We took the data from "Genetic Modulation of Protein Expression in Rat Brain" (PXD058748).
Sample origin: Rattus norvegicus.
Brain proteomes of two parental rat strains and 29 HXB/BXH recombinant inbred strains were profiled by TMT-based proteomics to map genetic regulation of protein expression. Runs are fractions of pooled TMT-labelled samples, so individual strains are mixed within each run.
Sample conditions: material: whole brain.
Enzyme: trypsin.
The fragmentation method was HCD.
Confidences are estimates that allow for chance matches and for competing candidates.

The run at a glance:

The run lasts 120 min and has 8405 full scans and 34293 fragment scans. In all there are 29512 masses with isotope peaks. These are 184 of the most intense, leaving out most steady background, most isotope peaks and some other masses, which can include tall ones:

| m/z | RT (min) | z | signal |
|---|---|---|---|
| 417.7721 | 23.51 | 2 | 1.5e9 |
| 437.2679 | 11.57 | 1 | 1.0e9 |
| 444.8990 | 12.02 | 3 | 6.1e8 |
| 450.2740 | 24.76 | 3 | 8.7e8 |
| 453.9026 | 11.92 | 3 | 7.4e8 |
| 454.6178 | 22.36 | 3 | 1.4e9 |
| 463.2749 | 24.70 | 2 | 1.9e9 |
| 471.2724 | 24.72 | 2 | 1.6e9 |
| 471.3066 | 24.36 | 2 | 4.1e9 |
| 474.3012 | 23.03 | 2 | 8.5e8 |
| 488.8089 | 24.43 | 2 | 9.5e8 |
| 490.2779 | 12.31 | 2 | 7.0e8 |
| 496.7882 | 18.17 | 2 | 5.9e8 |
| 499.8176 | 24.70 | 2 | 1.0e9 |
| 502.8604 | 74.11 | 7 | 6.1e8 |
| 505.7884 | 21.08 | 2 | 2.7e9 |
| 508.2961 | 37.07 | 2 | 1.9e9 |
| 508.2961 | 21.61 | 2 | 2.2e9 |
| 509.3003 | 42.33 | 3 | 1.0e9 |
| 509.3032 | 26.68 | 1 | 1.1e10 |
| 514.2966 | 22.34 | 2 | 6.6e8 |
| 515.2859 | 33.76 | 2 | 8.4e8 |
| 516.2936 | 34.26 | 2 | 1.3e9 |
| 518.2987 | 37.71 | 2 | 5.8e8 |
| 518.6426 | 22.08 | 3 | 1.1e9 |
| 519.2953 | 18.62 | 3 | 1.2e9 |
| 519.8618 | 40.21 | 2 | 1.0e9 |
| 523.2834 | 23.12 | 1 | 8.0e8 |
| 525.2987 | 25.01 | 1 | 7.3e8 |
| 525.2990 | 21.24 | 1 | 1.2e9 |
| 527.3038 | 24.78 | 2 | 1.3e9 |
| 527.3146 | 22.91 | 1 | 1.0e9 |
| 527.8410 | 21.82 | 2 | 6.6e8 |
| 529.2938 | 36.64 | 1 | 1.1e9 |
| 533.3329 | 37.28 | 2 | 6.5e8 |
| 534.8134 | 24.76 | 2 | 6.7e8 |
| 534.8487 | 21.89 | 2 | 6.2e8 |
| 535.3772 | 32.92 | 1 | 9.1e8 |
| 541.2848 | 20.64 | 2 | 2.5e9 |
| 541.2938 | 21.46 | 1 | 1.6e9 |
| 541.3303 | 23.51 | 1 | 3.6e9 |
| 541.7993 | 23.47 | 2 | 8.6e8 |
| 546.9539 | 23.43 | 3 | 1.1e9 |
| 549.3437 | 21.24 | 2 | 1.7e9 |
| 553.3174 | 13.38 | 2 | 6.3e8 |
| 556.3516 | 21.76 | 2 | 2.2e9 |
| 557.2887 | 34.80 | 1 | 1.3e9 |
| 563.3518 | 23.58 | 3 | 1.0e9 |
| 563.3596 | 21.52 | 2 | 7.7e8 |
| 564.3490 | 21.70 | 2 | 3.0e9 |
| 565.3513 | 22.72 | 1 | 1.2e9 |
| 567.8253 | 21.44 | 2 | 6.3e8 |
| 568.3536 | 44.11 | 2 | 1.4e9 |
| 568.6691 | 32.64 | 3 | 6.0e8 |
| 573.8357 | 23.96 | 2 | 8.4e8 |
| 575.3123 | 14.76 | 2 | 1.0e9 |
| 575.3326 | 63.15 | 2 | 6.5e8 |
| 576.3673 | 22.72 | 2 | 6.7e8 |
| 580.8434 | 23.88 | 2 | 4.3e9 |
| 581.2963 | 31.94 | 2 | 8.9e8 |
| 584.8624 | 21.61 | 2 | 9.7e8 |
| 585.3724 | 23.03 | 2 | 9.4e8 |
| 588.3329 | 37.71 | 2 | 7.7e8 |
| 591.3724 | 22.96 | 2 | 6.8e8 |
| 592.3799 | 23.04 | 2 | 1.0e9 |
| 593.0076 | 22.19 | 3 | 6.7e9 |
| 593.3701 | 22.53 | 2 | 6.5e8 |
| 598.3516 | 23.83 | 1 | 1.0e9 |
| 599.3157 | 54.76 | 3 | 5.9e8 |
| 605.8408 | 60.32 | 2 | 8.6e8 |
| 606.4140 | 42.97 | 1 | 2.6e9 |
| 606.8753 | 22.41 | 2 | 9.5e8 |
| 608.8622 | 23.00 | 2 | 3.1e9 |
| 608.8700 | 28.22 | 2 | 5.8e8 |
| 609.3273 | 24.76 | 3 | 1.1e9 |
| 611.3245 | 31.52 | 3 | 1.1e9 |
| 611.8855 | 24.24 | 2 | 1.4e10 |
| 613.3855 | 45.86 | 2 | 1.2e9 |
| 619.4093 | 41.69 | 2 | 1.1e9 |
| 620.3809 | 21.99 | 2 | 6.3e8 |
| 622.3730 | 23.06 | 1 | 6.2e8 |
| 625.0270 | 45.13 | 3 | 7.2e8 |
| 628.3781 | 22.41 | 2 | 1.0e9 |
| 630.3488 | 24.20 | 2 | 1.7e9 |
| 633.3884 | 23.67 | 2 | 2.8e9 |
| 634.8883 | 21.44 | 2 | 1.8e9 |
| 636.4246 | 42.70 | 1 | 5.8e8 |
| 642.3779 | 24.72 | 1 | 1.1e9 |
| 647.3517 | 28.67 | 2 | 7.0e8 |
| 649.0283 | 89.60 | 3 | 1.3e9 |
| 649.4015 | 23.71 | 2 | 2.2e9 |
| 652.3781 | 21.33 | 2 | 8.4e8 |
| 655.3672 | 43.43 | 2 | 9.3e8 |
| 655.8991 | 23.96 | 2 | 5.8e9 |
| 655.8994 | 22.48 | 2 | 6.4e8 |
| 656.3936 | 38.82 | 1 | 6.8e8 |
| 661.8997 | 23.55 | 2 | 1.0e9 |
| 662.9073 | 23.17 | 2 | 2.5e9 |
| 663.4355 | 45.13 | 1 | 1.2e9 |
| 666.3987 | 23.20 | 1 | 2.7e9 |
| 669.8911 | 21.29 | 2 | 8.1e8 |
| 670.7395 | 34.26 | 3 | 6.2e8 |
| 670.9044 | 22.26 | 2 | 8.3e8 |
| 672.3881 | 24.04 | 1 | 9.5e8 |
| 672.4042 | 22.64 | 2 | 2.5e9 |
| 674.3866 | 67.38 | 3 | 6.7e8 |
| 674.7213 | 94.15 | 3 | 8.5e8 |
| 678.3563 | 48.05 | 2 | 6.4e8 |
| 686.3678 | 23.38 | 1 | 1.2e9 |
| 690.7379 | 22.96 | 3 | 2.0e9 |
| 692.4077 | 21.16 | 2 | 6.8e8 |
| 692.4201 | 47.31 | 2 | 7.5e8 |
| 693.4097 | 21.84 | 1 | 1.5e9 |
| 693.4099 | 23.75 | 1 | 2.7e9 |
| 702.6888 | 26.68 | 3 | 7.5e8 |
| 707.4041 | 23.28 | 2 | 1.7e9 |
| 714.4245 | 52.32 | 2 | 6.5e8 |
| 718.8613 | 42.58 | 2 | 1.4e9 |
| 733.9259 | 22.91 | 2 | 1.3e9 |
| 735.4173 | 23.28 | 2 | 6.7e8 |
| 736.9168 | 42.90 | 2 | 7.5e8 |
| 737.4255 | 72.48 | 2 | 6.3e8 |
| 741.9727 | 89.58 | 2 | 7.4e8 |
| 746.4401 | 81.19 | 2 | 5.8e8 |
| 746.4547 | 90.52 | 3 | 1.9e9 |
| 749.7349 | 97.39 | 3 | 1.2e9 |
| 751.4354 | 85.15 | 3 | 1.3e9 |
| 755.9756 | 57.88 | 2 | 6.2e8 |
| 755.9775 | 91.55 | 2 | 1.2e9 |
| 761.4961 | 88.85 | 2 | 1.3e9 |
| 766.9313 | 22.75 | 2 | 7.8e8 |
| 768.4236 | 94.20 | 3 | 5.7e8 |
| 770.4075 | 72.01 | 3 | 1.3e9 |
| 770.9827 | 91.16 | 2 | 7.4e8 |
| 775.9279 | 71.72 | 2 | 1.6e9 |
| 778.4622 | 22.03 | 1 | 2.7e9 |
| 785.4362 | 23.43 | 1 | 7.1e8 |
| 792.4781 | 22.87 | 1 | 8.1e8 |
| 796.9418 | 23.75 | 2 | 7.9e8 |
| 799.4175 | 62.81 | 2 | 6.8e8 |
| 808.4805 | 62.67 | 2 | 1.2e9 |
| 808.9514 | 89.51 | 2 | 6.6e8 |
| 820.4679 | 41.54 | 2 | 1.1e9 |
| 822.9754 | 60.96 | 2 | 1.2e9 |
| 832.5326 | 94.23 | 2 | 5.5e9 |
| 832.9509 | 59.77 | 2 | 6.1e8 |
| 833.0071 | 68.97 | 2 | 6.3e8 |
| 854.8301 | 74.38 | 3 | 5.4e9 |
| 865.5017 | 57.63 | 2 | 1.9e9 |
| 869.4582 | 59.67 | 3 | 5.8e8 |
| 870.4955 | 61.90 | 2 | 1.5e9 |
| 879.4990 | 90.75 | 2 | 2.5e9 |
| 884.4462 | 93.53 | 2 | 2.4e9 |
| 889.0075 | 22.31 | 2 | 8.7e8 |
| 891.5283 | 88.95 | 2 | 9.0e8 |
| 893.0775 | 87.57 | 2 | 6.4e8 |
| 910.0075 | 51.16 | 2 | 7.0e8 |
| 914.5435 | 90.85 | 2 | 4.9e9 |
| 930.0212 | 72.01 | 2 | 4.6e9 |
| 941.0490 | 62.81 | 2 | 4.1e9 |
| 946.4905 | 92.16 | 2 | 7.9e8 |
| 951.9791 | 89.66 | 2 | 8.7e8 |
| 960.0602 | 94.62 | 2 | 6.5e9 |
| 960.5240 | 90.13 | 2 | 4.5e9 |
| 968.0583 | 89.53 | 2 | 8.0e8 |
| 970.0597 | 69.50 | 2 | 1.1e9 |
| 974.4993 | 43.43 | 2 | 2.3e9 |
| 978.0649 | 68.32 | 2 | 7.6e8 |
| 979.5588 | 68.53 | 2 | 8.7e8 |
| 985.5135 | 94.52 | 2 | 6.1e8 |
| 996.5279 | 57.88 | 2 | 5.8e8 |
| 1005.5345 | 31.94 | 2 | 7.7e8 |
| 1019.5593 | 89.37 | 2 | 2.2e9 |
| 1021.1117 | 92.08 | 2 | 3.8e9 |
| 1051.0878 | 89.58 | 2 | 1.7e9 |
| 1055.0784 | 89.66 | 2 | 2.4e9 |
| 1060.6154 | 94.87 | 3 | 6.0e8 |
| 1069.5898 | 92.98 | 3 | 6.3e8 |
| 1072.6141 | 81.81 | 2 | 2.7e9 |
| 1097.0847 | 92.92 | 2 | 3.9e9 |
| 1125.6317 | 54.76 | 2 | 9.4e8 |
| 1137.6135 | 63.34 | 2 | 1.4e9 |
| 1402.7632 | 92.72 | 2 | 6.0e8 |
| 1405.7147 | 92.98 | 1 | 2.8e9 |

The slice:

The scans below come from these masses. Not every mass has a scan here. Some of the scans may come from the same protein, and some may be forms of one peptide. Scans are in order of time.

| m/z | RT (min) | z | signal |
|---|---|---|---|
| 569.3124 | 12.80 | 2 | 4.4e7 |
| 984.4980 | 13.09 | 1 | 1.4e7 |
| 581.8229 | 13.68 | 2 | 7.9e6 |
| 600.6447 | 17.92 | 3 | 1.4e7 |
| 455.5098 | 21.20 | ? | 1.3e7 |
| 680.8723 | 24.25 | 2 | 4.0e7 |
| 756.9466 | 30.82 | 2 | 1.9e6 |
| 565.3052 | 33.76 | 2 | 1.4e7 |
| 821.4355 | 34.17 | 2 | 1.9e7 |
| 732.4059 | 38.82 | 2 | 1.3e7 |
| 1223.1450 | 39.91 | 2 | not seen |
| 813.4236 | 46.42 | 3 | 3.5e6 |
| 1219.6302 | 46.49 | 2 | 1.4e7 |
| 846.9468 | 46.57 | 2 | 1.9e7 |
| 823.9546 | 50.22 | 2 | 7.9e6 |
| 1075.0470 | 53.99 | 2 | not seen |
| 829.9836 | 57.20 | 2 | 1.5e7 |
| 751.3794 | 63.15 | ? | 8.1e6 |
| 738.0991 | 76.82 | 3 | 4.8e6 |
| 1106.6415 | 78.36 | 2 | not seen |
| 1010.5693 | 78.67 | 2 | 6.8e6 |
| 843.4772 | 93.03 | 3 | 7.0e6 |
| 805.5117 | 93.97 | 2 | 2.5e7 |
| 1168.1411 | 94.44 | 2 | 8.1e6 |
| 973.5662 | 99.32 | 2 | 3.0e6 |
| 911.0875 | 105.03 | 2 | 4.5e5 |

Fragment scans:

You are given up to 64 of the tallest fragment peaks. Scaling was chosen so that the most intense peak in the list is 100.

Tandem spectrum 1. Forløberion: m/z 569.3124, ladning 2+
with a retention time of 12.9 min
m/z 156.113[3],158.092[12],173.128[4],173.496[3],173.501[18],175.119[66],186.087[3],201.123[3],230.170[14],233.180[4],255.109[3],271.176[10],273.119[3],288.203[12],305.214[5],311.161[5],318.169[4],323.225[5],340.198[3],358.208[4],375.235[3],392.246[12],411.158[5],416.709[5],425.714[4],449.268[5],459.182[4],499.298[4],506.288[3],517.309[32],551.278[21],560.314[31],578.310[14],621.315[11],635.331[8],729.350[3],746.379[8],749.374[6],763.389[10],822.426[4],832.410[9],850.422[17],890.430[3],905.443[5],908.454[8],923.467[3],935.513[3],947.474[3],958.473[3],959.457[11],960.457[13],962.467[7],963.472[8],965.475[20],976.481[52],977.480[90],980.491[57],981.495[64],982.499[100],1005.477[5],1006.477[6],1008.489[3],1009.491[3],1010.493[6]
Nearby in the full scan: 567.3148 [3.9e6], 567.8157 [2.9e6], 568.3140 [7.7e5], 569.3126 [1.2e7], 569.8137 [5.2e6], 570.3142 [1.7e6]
Sequences that fit:
1) (tmtpro)-SADGQSIR [near certain]
Source protein: Retroelement silencing factor 1 (Resf1, A0ABK0LW17)
Assigned peaks: y1 at 175.119, y5 at 560.314, b6 at 850.422, b3 at 578.310, y2 at 288.203, b1 at 392.246, y1-NH3 at 158.092, y2-NH3 at 271.176, b5 at 763.389, b6-H2O at 832.410, b4 at 635.331, y7 at 746.379, whole tag at 305.214, y3-NH3 at 358.208, a6 at 822.426, internal GQS-H2O at 255.109, y7-NH3 at 729.350, internal GQS at 273.119, y3 at 375.235

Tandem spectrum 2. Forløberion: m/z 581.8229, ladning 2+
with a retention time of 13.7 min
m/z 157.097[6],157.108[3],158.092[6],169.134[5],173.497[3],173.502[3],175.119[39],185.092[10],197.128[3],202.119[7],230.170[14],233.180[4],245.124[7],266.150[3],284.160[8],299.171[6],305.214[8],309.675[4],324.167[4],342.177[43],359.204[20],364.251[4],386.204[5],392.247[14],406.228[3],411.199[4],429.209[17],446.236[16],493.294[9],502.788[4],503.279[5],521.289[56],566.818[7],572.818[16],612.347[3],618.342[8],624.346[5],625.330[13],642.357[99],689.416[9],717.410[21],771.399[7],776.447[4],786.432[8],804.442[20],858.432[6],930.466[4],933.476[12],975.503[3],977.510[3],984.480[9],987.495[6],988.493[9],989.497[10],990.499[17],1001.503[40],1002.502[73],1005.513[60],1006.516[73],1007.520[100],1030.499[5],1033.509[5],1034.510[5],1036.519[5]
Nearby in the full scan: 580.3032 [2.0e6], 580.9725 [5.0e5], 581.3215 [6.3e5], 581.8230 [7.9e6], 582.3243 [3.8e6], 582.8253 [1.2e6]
Sequences that fit:
1) (tmtpro)-SEPVSPSR [near certain]
Source protein: Myocyte-specific enhancer factor 2D (Mef2d, O89038)
Assigned peaks: y6 at 642.357, b2 at 521.289, y3-NH3 at 342.177, y1 at 175.119, b4 at 717.410, b5 at 804.442, y3 at 359.204, y4-NH3 at 429.209, y4 at 446.236, precursor-H2O(2+) at 572.818, b1 at 392.247, y6-NH3 at 625.330, internal SP at 185.092, a4 at 689.416, a2 at 493.294, whole tag at 305.214, b3 at 618.342, b5-H2O at 786.432, internal PVS at 284.160, y2-NH3 at 245.124, y7 at 771.399, internal SP-CO at 157.097, y1-NH3 at 158.092, y6-H2O at 624.346, y7(2+) at 386.204, internal PV-CO at 169.134, b2-H2O at 503.279, a5 at 776.447, a1 at 364.251, internal PV at 197.128, internal PVS-H2O at 266.150, y1-H2O at 157.108

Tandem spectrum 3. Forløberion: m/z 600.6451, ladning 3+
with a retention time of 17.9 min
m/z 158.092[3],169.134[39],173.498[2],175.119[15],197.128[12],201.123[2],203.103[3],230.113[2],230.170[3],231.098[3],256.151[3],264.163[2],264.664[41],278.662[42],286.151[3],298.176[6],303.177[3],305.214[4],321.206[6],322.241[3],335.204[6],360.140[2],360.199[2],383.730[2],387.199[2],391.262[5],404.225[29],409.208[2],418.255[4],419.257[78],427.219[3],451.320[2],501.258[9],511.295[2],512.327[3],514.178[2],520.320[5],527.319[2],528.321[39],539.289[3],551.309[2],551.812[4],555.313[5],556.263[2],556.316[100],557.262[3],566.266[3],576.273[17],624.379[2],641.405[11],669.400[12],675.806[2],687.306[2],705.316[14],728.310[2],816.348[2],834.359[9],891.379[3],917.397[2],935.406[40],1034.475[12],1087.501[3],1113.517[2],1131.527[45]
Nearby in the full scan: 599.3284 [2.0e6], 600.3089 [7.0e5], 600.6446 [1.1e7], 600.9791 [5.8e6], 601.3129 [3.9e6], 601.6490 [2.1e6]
Sequences that fit:
1) (tmtpro)-NHIPVTEEGDTQR [near certain]
Source protein: Gem-associated protein 6 (Gemin6, A6H9R3)
Assigned peaks: b2 at 556.316, b1 at 419.257, y10 at 1131.527, b2(2+) at 278.662, y8 at 935.406, internal PV-CO at 169.134, a2 at 528.321, y3 at 404.225, y5 at 576.273, y1 at 175.119, y6 at 705.316, b3 at 669.400, internal PV at 197.128, y9 at 1034.475, a3 at 641.405, y7 at 834.359, b3(2+) at 335.204, internal PVT at 298.176, a1 at 391.262, whole tag at 305.214, b2-NH3 at 539.289, internal PVTE at 427.219, y2 at 303.177, y10-H2O(2+) at 557.262, internal TE at 231.098, y1-NH3 at 158.092, internal TE-CO at 203.103, y10(2+) at 566.266, y2-NH3 at 286.151, internal PVTEE at 556.263, y10-H2O at 1113.517, y6-H2O at 687.306, y3-NH3 at 387.199, internal TEE at 360.140, y7-H2O at 816.348, internal TQ at 230.113, internal VT at 201.123, y8-H2O at 917.397, b4(2+) at 383.730

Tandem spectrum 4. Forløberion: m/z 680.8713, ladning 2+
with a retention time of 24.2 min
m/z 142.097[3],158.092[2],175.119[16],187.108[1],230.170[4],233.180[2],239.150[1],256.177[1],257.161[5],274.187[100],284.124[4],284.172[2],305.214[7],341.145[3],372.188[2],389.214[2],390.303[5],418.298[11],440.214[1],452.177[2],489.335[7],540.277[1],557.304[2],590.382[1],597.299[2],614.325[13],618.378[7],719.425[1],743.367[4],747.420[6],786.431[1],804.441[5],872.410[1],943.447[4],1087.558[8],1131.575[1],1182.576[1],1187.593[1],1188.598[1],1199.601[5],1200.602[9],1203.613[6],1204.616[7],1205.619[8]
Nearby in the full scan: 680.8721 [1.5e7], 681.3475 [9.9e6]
Sequences that fit:
1) (tmtpro)-LAEEGPADVR [near certain]
Source protein: Protocadherin 7, isoform CRA_b (Pcdh7, Q68HB5)
Assigned peaks: y2 at 274.187, y1 at 175.119, y6 at 614.325, b1 at 418.298, b8 at 1087.558, whole tag at 305.214, b3 at 618.378, b2 at 489.335, b4 at 747.420, a1 at 390.303, b5 at 804.441, y2-NH3 at 257.161, internal EGP at 284.124, y7 at 743.367, y9 at 943.447, internal GPAD at 341.145, y1-NH3 at 158.092, y6-NH3 at 597.299, y7(2+) at 372.188, y5 at 557.304, y3 at 389.214, a3 at 590.382, y2-H2O at 256.177, a4 at 719.425, y8 at 872.410, y5-NH3 at 540.277, b5-H2O at 786.431

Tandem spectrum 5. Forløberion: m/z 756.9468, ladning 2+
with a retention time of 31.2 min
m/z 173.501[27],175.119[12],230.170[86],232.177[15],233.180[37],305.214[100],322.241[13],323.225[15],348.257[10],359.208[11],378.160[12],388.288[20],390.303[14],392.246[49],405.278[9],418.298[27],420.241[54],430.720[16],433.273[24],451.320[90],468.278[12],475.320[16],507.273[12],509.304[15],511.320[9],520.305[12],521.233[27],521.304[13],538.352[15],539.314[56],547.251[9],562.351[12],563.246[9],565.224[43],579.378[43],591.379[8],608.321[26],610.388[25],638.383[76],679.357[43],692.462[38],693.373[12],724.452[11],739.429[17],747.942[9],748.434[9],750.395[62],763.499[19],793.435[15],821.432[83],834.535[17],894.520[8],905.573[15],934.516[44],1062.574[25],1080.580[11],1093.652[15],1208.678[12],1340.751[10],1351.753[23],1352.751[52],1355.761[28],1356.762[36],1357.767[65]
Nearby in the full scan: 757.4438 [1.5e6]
Sequences that fit:
1) (tmtpro)-DSTAAALQK(tmtpro) [near certain]
Source protein: Coiled-coil domain-containing protein 141 (Ccdc141, D3ZEY0)
Assigned peaks: whole tag at 305.214, y1 at 451.320, b6 at 821.432, b5 at 750.395, b1 at 420.241, a1 at 392.246, b7 at 934.516, b4 at 679.357, y2 at 579.378, y3 at 692.462, b3 at 608.321, b8 at 1062.574, y4 at 763.499, y5 at 834.535, y6 at 905.573, a6 at 793.435, y8 at 1093.652, b2 at 507.273, y2-NH3 at 562.351, precursor-NH3(2+) at 748.434, precursor-H2O(2+) at 747.942

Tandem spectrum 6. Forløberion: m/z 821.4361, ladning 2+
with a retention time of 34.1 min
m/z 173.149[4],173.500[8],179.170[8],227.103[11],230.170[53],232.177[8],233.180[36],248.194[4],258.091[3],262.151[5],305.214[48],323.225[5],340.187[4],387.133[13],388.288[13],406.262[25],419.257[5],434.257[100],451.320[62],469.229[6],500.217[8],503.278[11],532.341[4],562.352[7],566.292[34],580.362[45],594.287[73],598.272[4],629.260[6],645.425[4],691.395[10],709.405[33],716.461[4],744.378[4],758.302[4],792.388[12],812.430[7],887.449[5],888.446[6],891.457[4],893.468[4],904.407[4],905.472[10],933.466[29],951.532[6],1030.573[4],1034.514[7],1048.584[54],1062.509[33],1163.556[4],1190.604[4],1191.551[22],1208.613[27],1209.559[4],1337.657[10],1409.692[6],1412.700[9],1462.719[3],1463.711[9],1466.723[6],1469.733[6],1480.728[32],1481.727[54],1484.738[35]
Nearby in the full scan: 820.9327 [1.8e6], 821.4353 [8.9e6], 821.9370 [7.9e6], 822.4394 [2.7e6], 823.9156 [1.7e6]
Sequences that fit:
1) (tmtpro)-EC(cam)PELEEK(tmtpro) [very likely]
Source protein: Thrombospondin type-1 domain-containing protein 7A (Thsd7a, F1MA97)
Assigned peaks: b1 at 434.257, b2 at 594.287, y1 at 451.320, y6 at 1048.584, whole tag at 305.214, y2 at 580.362, a2 at 566.292, b6 at 1062.509, y3 at 709.405, b5 at 933.466, y7 at 1208.613, a1 at 406.262, b7 at 1191.551, internal C(cam)PE at 387.133, internal PE at 227.103, y3-H2O at 691.395, a5 at 905.472, internal C(cam)PEL at 500.217, y2-H2O at 562.352, a6 at 1034.514, precursor-H2O(2+) at 812.430, y5 at 951.532, internal PELE at 469.229, a7 at 1163.556, y6-H2O at 1030.573, internal PELEE at 598.272, internal PEL at 340.187, y7-H2O at 1190.604, internal C(cam)P at 258.091

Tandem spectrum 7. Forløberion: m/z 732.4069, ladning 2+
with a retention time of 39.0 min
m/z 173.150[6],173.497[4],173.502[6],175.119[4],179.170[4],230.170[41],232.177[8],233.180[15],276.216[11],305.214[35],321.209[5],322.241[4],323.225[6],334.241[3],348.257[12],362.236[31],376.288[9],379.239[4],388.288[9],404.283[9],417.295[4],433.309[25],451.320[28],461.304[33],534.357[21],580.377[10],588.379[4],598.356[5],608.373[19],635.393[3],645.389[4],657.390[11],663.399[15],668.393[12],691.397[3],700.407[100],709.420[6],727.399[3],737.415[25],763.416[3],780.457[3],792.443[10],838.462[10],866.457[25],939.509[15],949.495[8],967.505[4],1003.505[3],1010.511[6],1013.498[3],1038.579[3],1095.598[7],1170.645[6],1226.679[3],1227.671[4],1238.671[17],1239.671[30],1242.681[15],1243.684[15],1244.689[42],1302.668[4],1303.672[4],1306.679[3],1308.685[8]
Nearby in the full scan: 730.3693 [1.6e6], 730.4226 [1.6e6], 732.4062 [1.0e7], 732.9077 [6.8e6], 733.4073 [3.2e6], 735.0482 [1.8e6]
Sequences that fit:
1) (tmtpro)-GVFEEM(ox)K(tmtpro) [near certain]
Source protein: ADAM metallopeptidase domain 23 (Adam23, A0A8I6AMQ9)
Assigned peaks: precursor-CH4SO(2+) at 700.407, whole tag at 305.214, b2 at 461.304, b1 at 362.236, y1 at 451.320, b5 at 866.457, b4 at 737.415, a2 at 433.309, y2-CH4SO at 534.357, b3 at 608.373, y3-CH4SO at 663.399, y5-CH4SO at 939.509, y4-CH4SO at 792.443, a3 at 580.377, a5 at 838.462, b6-CH4SO at 949.495, a4 at 709.420, y2 at 598.356, y5 at 1003.505, y6-CH4SO at 1038.579, y3 at 727.399, a1 at 334.241, b6 at 1013.498

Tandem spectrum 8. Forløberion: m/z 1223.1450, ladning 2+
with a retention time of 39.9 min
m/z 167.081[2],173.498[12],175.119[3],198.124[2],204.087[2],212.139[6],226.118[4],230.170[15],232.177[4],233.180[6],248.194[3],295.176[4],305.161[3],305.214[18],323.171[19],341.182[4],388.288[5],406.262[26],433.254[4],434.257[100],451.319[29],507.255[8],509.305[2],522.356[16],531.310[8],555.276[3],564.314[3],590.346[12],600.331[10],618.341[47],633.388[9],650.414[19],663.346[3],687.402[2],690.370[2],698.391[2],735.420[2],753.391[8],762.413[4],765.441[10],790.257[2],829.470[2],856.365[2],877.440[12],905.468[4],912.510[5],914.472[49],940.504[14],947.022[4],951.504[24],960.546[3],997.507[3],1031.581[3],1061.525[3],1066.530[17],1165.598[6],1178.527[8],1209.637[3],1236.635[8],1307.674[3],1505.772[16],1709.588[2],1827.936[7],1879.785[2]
Sequences that fit:
1) (tmtpro)-EPSPPQPTAAVDGEDQAK(tmtpro) [near certain]
Source protein: Pre-B-cell leukemia transcription factor-interacting protein 1 (Pbxip1, A2VD12)
Assigned peaks: b1 at 434.257, y15(2+) at 914.472, b3 at 618.341, y1 at 451.319, a1 at 406.262, y6 at 951.504, internal PPQ at 323.171, y3 at 650.414, whole tag at 305.214, y7 at 1066.530, y12 at 1505.772, y2 at 522.356, b6 at 940.504, a3 at 590.346, y4 at 765.441, b3-H2O at 600.331, y3-NH3 at 633.388, internal PSPPQ at 507.255, y9 at 1236.635, b2 at 531.310, y12(2+) at 753.391, y15 at 1827.936, y8 at 1165.598, a6 at 912.510, internal PQ at 226.118, y15-H2O(2+) at 905.468, internal PTAA at 341.182, b9 at 1209.637, y17-H2O(2+) at 997.507, internal PTAAVD at 555.276, y10 at 1307.674, internal PQ-CO at 198.124

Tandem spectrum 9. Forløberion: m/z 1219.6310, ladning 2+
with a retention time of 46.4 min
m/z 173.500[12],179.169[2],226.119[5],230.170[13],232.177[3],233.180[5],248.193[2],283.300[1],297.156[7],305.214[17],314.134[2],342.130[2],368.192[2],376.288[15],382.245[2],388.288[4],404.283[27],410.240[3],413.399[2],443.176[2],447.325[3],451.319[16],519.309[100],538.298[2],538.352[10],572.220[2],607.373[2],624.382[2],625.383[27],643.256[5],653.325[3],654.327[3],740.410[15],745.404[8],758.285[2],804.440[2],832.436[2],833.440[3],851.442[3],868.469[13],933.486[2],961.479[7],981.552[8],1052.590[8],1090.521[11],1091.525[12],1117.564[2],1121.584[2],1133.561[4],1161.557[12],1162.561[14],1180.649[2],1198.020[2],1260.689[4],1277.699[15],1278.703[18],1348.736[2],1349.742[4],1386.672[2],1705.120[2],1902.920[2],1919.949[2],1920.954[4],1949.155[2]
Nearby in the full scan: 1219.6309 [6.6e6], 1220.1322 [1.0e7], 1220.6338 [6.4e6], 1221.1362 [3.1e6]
Sequences that fit:
1) (tmtpro)-VDPESEEAPQALQDSSK(tmtpro) [near certain]
Source protein: Pre-B-cell leukemia transcription factor-interacting protein 1 (Pbxip1, A2VD12)
Assigned peaks: b2 at 519.309, b1 at 404.283, y3 at 625.383, y9 iso1 at 1278.703, whole tag at 305.214, y1 at 451.319, y4 at 740.410, a1 at 376.288, y9 at 1277.699, b8 iso1 at 1162.561, y5 at 868.469, b8 at 1161.557, b7 iso1 at 1091.525, b7 at 1090.521, y2 at 538.352, y6 at 981.552, b4 at 745.404, y7 at 1052.590, internal APQ at 297.156, b6 at 961.479, internal PQ at 226.119, internal PESEEA at 643.256, a8 at 1133.561, internal PQAL at 410.240, y5-NH3 at 851.442, internal PQALQD at 653.325, internal PESE at 443.176, internal PES at 314.134, b10 at 1386.672, y10 at 1348.736, internal PQALQ at 538.298, a6 at 933.486, internal DPE at 342.130, b5 at 832.436, internal APQA at 368.192, internal PESEE at 572.220, a5 at 804.440, y15-NH3 at 1902.920, y8 at 1180.649, y15 at 1919.949, y3-H2O at 607.373

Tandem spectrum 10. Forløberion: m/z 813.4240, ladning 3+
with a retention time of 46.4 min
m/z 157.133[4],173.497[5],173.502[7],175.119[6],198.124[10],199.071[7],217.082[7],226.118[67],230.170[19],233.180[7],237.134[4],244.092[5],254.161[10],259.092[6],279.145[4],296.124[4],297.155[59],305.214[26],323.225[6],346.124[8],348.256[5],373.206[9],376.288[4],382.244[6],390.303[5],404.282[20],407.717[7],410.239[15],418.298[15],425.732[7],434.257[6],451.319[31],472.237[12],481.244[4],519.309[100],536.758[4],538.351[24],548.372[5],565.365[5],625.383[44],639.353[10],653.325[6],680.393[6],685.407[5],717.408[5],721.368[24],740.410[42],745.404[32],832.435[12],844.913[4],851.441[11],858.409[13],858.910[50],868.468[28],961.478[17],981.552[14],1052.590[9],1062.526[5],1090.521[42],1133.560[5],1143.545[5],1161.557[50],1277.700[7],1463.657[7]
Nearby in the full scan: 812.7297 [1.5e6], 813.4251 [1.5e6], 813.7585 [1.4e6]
The same neutral mass as scan 9, in a different charge state and at about the same time. Shared peaks include that scan's y1, y2, y3, y4, y5, y6, y7 and y9.
Sequences that fit:
1) (tmtpro)-VDPESEEAPQALQDSSK(tmtpro) [near certain]
Source protein: Pre-B-cell leukemia transcription factor-interacting protein 1 (Pbxip1, A2VD12)
Assigned peaks: b2 at 519.309, internal PQ at 226.118, internal APQ at 297.155, b8 at 1161.557, y3 at 625.383, y4 at 740.410, b7 at 1090.521, b4 at 745.404, y1 at 451.319, y5 at 868.468, whole tag at 305.214, y2 at 538.351, b1 at 404.282, b6 at 961.478, internal PQAL at 410.239, y6 at 981.552, b5 at 832.435, y5-NH3 at 851.441, y9(2+) at 639.353, internal PQ-CO at 198.124, y7 at 1052.590, internal ESE at 346.124, internal ES-H2O at 199.071, y9 at 1277.700, internal ES at 217.082, y5-H2O(2+) at 425.732, internal EE at 259.092, internal PQALQD at 653.325, a4 at 717.408, a8 at 1133.560, b8-H2O at 1143.545, internal QD at 244.092, a7 at 1062.526, a1 at 376.288

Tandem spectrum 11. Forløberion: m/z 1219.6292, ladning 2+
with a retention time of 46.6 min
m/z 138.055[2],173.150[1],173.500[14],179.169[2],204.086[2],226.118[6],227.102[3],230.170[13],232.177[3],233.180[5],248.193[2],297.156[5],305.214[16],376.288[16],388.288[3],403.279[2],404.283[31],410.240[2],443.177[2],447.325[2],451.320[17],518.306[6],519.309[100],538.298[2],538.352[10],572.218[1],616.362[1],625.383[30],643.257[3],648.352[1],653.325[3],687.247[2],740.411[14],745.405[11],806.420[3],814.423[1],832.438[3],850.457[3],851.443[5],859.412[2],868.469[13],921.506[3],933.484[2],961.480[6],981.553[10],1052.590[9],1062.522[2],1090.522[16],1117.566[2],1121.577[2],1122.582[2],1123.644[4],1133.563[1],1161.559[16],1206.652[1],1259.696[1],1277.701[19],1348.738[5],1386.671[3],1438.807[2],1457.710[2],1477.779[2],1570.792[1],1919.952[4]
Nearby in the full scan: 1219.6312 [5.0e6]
Same precursor as scan 9 and at about the same time. Recurring here: scan 9's y3, y4, y5, y6, y7, y9, y10 and y15.
Sequences that fit:
1) (tmtpro)-VDPESEEAPQALQDSSK(tmtpro) [near certain]
Source protein: Pre-B-cell leukemia transcription factor-interacting protein 1 (Pbxip1, A2VD12)
Assigned peaks: b2 at 519.309, b1 at 404.283, y3 at 625.383, y9 at 1277.701, y1 at 451.320, b8 at 1161.559, b7 at 1090.522, whole tag at 305.214, a1 at 376.288, y4 at 740.411, y5 at 868.469, b4 at 745.405, y6 at 981.553, y2 at 538.352, y7 at 1052.590, b6 at 961.480, internal PQ at 226.118, internal APQ at 297.156, y10 at 1348.738, y5-NH3 at 851.443, y15 at 1919.952, internal PQALQD at 653.325, internal PESEEA at 643.257, internal PE at 227.102, y5-H2O at 850.457, b10 at 1386.671, b5 at 832.438, y11 at 1477.779, internal PESE at 443.177, internal PQALQ at 538.298, b11 at 1457.710, a7 at 1062.522, a6 at 933.484, internal PQAL at 410.240, a8 at 1133.563, b12 at 1570.792, internal PESEE at 572.218, b3 at 616.362, b5-H2O at 814.423, y9-H2O at 1259.696

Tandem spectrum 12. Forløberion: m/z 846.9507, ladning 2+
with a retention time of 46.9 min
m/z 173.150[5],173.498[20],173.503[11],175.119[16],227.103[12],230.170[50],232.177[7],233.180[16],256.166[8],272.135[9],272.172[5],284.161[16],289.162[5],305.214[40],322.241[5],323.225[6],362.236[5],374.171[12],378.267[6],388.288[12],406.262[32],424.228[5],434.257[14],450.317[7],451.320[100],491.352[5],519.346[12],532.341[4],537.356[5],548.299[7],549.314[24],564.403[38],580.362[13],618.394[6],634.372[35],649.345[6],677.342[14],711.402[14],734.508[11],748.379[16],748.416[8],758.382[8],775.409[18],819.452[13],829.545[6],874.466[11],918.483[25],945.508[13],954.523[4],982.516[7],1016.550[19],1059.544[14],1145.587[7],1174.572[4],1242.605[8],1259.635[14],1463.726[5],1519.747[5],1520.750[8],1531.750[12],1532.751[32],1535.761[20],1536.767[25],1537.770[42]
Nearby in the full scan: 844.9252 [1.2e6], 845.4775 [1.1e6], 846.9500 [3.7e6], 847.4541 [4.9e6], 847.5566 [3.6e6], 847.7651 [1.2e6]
Sequences that fit:
1) (tmtpro)-ENEAVAPEFINR [near certain]
Source protein: Mitochondrial ribosomal protein L18 (Mrpl18, A0A8I6AV53)
Assigned peaks: whole tag at 305.214, a1 at 406.262, b6 at 918.483, y4 at 549.314, y9 at 1016.550, y6 at 775.409, b4 at 748.379, y1 at 175.119, b3 at 677.342, b1 at 434.257, y11 at 1259.635, y8 at 945.508, internal PEF at 374.171, y2-NH3 at 272.135, y11-NH3 at 1242.605, y6-NH3 at 758.382, y10 at 1145.587, b2 at 548.299, a3 at 649.345, y2 at 289.162

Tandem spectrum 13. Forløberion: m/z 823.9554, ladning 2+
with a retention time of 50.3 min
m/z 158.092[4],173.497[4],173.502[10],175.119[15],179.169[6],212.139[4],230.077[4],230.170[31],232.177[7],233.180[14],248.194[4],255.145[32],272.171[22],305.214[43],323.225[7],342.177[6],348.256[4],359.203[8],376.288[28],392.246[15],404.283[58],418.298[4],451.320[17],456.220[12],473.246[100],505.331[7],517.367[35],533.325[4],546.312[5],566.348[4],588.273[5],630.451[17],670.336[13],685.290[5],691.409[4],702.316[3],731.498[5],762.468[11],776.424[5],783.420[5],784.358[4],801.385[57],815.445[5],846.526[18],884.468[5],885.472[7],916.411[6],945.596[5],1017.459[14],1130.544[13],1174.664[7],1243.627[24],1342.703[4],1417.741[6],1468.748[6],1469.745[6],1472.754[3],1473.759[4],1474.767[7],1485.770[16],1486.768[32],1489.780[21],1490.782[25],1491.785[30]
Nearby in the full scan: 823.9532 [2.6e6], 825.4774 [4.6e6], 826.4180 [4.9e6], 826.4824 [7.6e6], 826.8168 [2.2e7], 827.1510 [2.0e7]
Sequences that fit:
1) (tmtpro)-VLITDVNDNSPR [near certain]
Source protein: Protocadherin 7, isoform CRA_b (Pcdh7, Q68HB5)
Assigned peaks: y4 at 473.246, b1 at 404.283, y7 at 801.385, whole tag at 305.214, b2 at 517.367, y2-NH3 at 255.145, a1 at 376.288, y11 at 1243.627, y2 at 272.171, b5 at 846.526, b3 at 630.451, y1 at 175.119, y9 at 1017.459, y10 at 1130.544, y4-NH3 at 456.220, y3 at 359.203, b8 at 1174.664, y8 at 916.411, y3-NH3 at 342.177, precursor-NH3(2+) at 815.445, y6-NH3 at 685.290, b6 at 945.596, b4 at 731.498, y5 at 588.273, y1-NH3 at 158.092, y7-NH3 at 784.358, internal ND at 230.077, y6 at 702.316
Likely co-fragmented peptide: (tmtpro)-SYDLTPVDK(tmtpro) [z=2] - y1 at 451.320, y2 at 566.348, b3 at 670.336, y4 at 762.468, b4 at 783.420, b5 at 884.468

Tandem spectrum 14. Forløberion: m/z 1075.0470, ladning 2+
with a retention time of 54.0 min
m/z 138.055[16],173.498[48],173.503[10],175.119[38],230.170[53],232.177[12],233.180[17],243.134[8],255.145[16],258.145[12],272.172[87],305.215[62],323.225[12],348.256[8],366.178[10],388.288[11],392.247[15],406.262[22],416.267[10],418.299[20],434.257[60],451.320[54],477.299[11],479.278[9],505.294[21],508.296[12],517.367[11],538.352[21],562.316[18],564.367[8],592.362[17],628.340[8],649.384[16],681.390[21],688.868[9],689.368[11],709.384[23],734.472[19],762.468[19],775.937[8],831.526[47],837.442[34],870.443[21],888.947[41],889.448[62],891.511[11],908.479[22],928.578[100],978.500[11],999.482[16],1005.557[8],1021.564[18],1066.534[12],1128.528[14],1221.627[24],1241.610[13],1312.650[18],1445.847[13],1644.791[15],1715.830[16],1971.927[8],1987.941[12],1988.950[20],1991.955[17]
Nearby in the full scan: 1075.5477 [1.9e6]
Sequences that fit:
1) (tmtpro)-EAGFQALEEQNQVEPR [near certain]
Source protein: Golgi integral membrane protein 4 (Golim4, Q5BJK8)
Assigned peaks: y2 at 272.172, whole tag at 305.215, b1 at 434.257, y1 at 175.119, b5 at 837.442, b4 at 709.384, b6 at 908.479, a1 at 406.262, b2 at 505.294, a4 at 681.390, y7 at 870.443, b7 at 1021.564, y11 at 1312.650, b3 at 562.316, y2-NH3 at 255.145, y15 at 1715.830, y8 at 999.482, y14 at 1644.791, y9 at 1128.528, y10 at 1241.610, precursor-NH3(2+) at 1066.534, a2 at 477.299, y5 at 628.340

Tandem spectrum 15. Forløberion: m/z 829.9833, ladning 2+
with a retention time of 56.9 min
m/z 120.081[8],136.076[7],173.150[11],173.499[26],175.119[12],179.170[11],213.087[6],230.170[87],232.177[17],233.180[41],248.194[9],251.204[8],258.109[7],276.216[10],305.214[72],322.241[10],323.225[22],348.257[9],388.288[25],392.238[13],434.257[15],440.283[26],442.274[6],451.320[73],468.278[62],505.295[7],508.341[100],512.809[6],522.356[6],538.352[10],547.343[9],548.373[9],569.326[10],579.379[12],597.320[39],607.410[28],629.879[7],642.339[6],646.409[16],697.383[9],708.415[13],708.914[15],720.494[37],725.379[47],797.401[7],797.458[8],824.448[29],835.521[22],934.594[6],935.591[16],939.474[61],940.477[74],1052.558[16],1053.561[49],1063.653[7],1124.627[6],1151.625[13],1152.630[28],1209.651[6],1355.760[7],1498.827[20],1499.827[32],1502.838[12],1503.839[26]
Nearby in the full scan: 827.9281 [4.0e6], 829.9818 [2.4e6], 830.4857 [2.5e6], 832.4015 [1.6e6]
Sequences that fit:
1) (tmtpro)-YEQVDLVGK(tmtpro) [near certain]
Source protein: RNA helicase (Ddx50, D3ZG48)
Assigned peaks: y2 at 508.341, y1 at 451.320, whole tag at 305.214, b1 at 468.278, b5 at 939.474, b3 at 725.379, b2 at 597.320, y4 at 720.494, b4 at 824.448, y3 at 607.410, a1 at 440.283, y5 at 835.521, b6 at 1052.558, b7 at 1151.625, a2 at 569.326, a3 at 697.383, Y immonium at 136.076, internal EQ at 258.109, y6 at 934.594

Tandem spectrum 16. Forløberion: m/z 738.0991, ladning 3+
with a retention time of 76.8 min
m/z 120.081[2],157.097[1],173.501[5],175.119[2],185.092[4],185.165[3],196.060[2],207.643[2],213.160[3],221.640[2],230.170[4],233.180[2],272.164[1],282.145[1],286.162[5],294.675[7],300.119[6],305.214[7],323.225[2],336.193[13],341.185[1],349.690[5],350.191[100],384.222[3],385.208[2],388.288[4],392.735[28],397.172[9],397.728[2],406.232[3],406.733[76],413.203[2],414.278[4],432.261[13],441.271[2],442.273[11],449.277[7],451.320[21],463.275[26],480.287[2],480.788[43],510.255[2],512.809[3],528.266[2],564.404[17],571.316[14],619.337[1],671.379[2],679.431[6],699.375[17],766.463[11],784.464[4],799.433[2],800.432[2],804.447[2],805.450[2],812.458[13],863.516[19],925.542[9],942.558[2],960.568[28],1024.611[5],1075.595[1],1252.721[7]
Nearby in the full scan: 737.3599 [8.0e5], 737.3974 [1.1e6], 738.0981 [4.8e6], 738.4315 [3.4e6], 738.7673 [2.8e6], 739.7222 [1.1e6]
Sequences that fit:
1) (tmtpro)-HEQILVLDPPSDLK(tmtpro) [near certain]
Source protein: Vesicle-associated membrane protein-associated protein A (Vapa, Q9Z270)
Assigned peaks: b3(2+) at 350.191, b4(2+) at 406.733, y6(2+) at 480.788, y6 at 960.568, b5(2+) at 463.275, y1 at 451.320, y5 at 863.516, y2 at 564.404, b3 at 699.375, b2 at 571.316, y5(2+) at 432.261, b4 at 812.458, b1 at 442.273, y4 at 766.463, internal DPPS at 397.172, b5 at 925.542, whole tag at 305.214, b8 at 1252.721, y3 at 679.431, internal PSD at 300.119, b2(2+) at 286.162, b6 at 1024.611, internal PS at 185.092, a1 at 414.278, a4 at 784.464, internal LV-CO at 185.165, b6(2+) at 512.809, internal LV at 213.160, a3 at 671.379, b1(2+) at 221.640, internal PPSDL at 510.255, internal LVLD at 441.271, internal PSDL at 413.203, y6-H2O at 942.558, b4-H2O(2+) at 397.728, internal PPS at 282.145, internal PS-CO at 157.097, b3-H2O(2+) at 341.185, y7 at 1075.595

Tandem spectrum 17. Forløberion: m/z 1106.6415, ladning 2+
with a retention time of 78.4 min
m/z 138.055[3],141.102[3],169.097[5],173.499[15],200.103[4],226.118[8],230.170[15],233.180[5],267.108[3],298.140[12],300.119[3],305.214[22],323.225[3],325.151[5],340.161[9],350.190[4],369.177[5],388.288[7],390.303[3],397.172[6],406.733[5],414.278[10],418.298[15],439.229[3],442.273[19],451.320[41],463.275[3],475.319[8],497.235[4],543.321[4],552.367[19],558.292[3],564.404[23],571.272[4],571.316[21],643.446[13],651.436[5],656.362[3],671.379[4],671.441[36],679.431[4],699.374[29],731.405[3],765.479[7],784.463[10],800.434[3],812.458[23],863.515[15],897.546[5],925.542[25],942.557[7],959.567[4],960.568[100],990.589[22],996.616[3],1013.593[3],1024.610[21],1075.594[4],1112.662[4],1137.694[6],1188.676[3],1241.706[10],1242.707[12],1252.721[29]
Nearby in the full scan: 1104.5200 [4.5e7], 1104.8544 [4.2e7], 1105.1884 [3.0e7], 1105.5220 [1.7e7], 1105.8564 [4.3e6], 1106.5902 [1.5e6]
The same neutral mass as scan 16, in a different charge state, but 2 min later. The peaks in common include scan 16's b6, b8, y1, y2, y3, y5, y6 and y7.
Sequences that fit:
1) (tmtpro)-HEQILVLDPPSDLK(tmtpro) [near certain]
Source protein: Vesicle-associated membrane protein-associated protein A (Vapa, Q9Z270)
Assigned peaks: y6 at 960.568, y1 at 451.320, b3 at 699.374, b8 at 1252.721, b5 at 925.542, b4 at 812.458, y2 at 564.404, whole tag at 305.214, b6 at 1024.610, b2 at 571.316, b1 at 442.273, y5 at 863.515, a4 at 784.463, a1 at 414.278, y6-H2O at 942.557, internal DPPS at 397.172, b7 at 1137.694, a5 at 897.546, a3 at 671.379, y3 at 679.431, a2 at 543.321, y7 at 1075.594, a6 at 996.616, y8 at 1188.676, internal PSD at 300.119

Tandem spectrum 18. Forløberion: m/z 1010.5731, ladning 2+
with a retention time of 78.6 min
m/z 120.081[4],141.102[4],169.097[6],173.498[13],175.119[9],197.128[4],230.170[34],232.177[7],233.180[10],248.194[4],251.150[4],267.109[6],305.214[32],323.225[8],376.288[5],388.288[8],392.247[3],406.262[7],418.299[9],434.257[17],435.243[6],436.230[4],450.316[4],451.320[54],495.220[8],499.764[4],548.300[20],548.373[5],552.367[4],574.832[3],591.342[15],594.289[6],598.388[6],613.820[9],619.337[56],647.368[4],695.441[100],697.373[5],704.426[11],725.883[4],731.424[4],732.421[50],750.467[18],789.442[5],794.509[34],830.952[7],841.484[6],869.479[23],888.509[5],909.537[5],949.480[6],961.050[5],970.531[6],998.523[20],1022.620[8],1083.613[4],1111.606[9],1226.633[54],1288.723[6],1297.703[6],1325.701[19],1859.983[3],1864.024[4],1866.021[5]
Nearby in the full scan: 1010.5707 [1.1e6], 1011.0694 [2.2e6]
Sequences that fit:
1) (tmtpro)-ENALHELDVPFK(tmtpro) [near certain]
Source protein: Vacuolar protein sorting 13 homolog A (Vps13a, A0A8I5ZVN0)
Assigned peaks: y3 at 695.441, b3 at 619.337, y1 at 451.320, b8 at 1226.633, b4 at 732.421, y4 at 794.509, whole tag at 305.214, b5 at 869.479, b6 at 998.523, b2 at 548.300, b9 at 1325.701, b1 at 434.257, a3 at 591.342, a4 at 704.426, b8(2+) at 613.820, b7 at 1111.606, y6 at 1022.620, internal HELD at 495.220, a1 at 406.262, a9 at 1297.703, y8 at 1288.723, y2 at 598.388, a6 at 970.531, internal HE at 267.109, a5 at 841.484, y5 at 909.537, internal VP at 197.128, internal LH at 251.150, b6(2+) at 499.764, internal NALH at 436.230, F immonium at 120.081, a7 at 1083.613

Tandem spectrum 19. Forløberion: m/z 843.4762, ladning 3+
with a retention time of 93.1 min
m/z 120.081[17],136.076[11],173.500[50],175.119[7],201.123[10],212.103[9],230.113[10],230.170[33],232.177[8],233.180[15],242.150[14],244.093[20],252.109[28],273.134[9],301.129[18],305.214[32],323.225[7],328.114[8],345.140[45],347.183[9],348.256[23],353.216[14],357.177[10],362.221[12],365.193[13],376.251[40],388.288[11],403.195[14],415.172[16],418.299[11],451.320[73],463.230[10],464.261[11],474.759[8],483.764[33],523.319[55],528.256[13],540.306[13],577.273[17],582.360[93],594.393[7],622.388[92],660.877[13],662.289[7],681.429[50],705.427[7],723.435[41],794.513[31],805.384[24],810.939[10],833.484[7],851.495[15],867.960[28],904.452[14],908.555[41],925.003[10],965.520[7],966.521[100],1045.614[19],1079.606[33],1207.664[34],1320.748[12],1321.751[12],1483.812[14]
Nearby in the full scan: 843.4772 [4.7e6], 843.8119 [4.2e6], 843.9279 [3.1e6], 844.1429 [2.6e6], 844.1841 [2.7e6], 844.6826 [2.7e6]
Sequences that fit:
1) (tmtpro)-AFVTQDIQLYHNLVMK(tmtpro) [near certain]
Source protein: Selenoprotein M (Selenom, A0A0G2JZZ4)
Assigned peaks: b6 at 966.521, y2 at 582.360, b3 at 622.388, y1 at 451.320, b2 at 523.319, y3 at 681.429, internal TQD at 345.140, b4 at 723.435, y5 at 908.555, b1 at 376.251, b8 at 1207.664, b7 at 1079.606, whole tag at 305.214, y4 at 794.513, internal HN at 252.109, b12(2+) at 867.960, a1 at 348.256, internal QD at 244.093, y6 at 1045.614, internal YH at 301.129, F immonium at 120.081, internal YHN at 415.172, b5 at 851.495, internal IQ at 242.150, b10 at 1483.812, internal HNL at 365.193, internal LYHN at 528.256, y8 at 1321.751, b9 at 1320.748, internal HNLV at 464.261, Y immonium at 136.076, internal VT at 201.123, b11(2+) at 810.939, internal TQ at 230.113, internal QDI at 357.177, internal TQ-H2O at 212.103, internal YH-CO at 273.134, b4-H2O at 705.427, a3 at 594.393, b14-NH3(2+) at 965.520, b5-H2O at 833.484

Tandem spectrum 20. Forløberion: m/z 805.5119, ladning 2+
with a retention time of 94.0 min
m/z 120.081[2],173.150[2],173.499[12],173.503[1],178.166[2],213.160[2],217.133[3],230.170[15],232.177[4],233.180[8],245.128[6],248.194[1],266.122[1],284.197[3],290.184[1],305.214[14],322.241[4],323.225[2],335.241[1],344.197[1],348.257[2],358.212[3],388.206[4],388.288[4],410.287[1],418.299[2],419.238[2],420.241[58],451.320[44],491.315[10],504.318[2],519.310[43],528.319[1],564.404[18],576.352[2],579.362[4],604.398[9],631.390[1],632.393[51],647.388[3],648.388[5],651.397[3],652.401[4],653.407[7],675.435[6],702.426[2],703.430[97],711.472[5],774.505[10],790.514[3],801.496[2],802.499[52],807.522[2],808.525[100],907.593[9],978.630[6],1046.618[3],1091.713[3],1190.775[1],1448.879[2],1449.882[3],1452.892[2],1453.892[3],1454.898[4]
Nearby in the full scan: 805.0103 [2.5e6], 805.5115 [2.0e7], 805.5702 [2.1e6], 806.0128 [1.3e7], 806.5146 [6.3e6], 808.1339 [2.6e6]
Sequences that fit:
1) (tmtpro)-DVIAVPFLK(tmtpro) [near certain]
Source protein: SANT and BTB domain regulator of class switch recombination (Sanbr, A1A5R8)
Assigned peaks: y4 at 808.525, b4 at 703.430, b1 at 420.241, b5 at 802.499, b3 at 632.393, y1 at 451.320, b2 at 519.310, y2 at 564.404, whole tag at 305.214, a5 at 774.505, a2 at 491.315, a3 at 604.398, y5 at 907.593, a4 at 675.435, y6 at 978.630, internal PF at 245.128, y3 at 711.472, internal PF-CO at 217.133, b7 at 1046.618, y4-H2O at 790.514, internal VIA at 284.197, internal PFL at 358.212, y7 at 1091.713, internal VI at 213.160, F immonium at 120.081, internal VPF at 344.197, y8 at 1190.775

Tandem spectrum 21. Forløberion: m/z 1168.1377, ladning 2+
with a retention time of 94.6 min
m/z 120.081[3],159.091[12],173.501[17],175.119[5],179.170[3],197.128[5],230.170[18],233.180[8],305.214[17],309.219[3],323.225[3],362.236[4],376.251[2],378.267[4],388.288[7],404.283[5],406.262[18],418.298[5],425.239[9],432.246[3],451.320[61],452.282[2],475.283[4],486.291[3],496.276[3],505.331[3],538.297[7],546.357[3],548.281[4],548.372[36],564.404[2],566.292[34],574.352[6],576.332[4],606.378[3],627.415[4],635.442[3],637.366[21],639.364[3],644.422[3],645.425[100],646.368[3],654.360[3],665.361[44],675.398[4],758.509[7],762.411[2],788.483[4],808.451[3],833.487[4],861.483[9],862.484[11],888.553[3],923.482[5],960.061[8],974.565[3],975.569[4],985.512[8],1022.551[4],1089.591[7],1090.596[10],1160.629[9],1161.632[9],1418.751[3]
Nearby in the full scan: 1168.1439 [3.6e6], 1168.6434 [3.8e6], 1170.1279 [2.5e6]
Sequences that fit:
1) (tmtpro)-TC(cam)VPVLDAWAC(cam)LPPK(tmtpro) [near certain]
Source protein: Elongator complex protein 1 (Elp1, Q8VHU4)
Assigned peaks: y3 at 645.425, y1 at 451.320, b3 at 665.361, y2 at 548.372, b2 at 566.292, a3 at 637.366, b1 at 406.262, whole tag at 305.214, W immonium at 159.091, b8 iso1 at 1161.632, b8 at 1160.629, b5 at 861.483, internal PVLD at 425.239, b7 at 1089.591, y4 at 758.509, a2 at 538.297, internal VP at 197.128, a1 at 378.267, a5 at 833.487, b2-H2O at 548.281, y3-H2O at 627.415, b6 at 974.565, internal PVLDA at 496.276, b4 at 762.411

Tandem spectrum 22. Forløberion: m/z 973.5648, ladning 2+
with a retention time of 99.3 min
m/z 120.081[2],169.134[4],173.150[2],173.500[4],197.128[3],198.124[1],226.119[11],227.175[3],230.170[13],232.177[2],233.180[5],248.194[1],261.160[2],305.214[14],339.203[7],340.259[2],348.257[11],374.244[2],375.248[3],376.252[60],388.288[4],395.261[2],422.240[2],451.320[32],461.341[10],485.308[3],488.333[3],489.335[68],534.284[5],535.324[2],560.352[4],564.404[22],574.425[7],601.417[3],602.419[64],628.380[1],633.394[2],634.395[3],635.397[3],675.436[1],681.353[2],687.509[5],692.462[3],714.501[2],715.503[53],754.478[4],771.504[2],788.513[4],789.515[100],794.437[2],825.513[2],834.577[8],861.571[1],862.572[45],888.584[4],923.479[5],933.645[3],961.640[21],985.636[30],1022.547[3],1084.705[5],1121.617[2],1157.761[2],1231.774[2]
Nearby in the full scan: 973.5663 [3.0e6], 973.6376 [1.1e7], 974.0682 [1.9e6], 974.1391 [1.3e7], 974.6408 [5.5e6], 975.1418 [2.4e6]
Sequences that fit:
1) (tmtpro)-NDFLEVVNFLK(tmtpro) [very likely]
Source protein: Similar to ezrin-binding partner PACE-1 (Predicted), isoform CRA_a (Scyl3, A6IDC6)
Assigned peaks: y1 at 451.320, y2 at 564.404, whole tag at 305.214, b2 at 534.284, b5 at 923.479, b6 at 1022.547, y4 at 825.513, F immonium at 120.081, b3 at 681.353, b4 at 794.437, y8(2+) at 633.394, b7 at 1121.617

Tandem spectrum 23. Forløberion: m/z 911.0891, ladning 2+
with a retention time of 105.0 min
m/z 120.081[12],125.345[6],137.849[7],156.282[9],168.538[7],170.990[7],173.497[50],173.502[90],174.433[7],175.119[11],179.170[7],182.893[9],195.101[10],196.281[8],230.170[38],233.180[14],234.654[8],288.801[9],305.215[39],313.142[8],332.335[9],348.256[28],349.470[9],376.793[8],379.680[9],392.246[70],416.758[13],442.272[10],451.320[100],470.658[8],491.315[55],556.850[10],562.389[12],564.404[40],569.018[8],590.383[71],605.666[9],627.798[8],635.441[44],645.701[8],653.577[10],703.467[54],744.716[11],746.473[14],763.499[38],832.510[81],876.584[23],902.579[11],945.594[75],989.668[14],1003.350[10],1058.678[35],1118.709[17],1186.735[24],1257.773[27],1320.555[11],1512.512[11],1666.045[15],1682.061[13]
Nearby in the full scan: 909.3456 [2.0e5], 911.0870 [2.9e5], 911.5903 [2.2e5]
Sequences that fit:
1) (tmtpro)-SVVLELLQALK(tmtpro) [near certain]
Source protein: Unc-79 homolog, NALCN channel complex subunit (Unc79, A0A8I5ZNV0)
Assigned peaks: y1 at 451.320, b5 at 832.510, b6 at 945.594, b3 at 590.383, b1 at 392.246, b2 at 491.315, b4 at 703.467, y3 at 635.441, y2 at 564.404, whole tag at 305.215, y4 at 763.499, b7 at 1058.678, b9 at 1257.773, b8 at 1186.735, y5 at 876.584, y7 at 1118.709, y4-NH3 at 746.473, y6 at 989.668, a3 at 562.389, precursor-NH3(2+) at 902.579

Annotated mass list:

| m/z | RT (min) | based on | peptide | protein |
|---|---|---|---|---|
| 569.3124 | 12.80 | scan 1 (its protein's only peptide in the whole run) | (tmtpro)-SADGQSIR | Resf1 (rests on one peptide) |
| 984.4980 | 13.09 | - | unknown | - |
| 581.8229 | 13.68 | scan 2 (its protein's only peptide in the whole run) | (tmtpro)-SEPVSPSR | Mef2d (rests on one peptide) |
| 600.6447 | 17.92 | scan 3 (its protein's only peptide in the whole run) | (tmtpro)-NHIPVTEEGDTQR | Gemin6 (rests on one peptide) |
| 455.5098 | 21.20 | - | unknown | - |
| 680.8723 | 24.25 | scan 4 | (tmtpro)-LAEEGPADVR | Pcdh7 |
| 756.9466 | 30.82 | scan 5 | (tmtpro)-DSTAAALQK(tmtpro) | Ccdc141 |
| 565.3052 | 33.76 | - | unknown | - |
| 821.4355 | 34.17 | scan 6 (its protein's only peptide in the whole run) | (tmtpro)-EC(cam)PELEEK(tmtpro) | Thsd7a (rests on one peptide) |
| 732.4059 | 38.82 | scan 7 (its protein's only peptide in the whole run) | (tmtpro)-GVFEEM(ox)K(tmtpro) | Adam23 (rests on one peptide) |
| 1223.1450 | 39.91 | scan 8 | (tmtpro)-EPSPPQPTAAVDGEDQAK(tmtpro) | Pbxip1 |
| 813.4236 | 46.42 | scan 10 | (tmtpro)-VDPESEEAPQALQDSSK(tmtpro) | Pbxip1 |
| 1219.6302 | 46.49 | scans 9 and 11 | (tmtpro)-VDPESEEAPQALQDSSK(tmtpro) | Pbxip1 |
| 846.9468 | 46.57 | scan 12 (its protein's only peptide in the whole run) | (tmtpro)-ENEAVAPEFINR | Mrpl18 (rests on one peptide) |
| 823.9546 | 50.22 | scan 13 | (tmtpro)-VLITDVNDNSPR | Pcdh7 |
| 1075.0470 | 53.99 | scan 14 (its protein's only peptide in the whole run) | (tmtpro)-EAGFQALEEQNQVEPR | Golim4 (rests on one peptide) |
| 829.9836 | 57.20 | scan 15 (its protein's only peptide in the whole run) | (tmtpro)-YEQVDLVGK(tmtpro) | Ddx50 (rests on one peptide) |
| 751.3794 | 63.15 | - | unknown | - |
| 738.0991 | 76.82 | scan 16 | (tmtpro)-HEQILVLDPPSDLK(tmtpro) | Vapa |
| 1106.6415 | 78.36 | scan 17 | (tmtpro)-HEQILVLDPPSDLK(tmtpro) | Vapa |
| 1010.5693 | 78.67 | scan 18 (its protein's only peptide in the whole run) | (tmtpro)-ENALHELDVPFK(tmtpro) | Vps13a (rests on one peptide) |
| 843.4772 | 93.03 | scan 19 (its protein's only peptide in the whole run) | (tmtpro)-AFVTQDIQLYHNLVMK(tmtpro) | Selenom (rests on one peptide) |
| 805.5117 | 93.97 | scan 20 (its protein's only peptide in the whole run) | (tmtpro)-DVIAVPFLK(tmtpro) | Sanbr (rests on one peptide) |
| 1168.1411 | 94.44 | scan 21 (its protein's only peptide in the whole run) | (tmtpro)-TC(cam)VPVLDAWAC(cam)LPPK(tmtpro) | Elp1 (rests on one peptide) |
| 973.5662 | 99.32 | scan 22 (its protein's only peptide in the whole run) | (tmtpro)-NDFLEVVNFLK(tmtpro) | Scyl3 (rests on one peptide) |
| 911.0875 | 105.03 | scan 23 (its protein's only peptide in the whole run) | (tmtpro)-SVVLELLQALK(tmtpro) | Unc79 (rests on one peptide) |

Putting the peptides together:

- Scans 4 and 13: 2 peptides of Protocadherin 7, isoform CRA_b (Pcdh7, Q68HB5). These scans cover residues 38-47 and 296-307 of its 1247 residues.
- Scans 8, 9, 10 and 11: 2 peptides of Pre-B-cell leukemia transcription factor-interacting protein 1 (Pbxip1, A2VD12). These scans cover residues 30-46 and 164-181 of its 722 residues.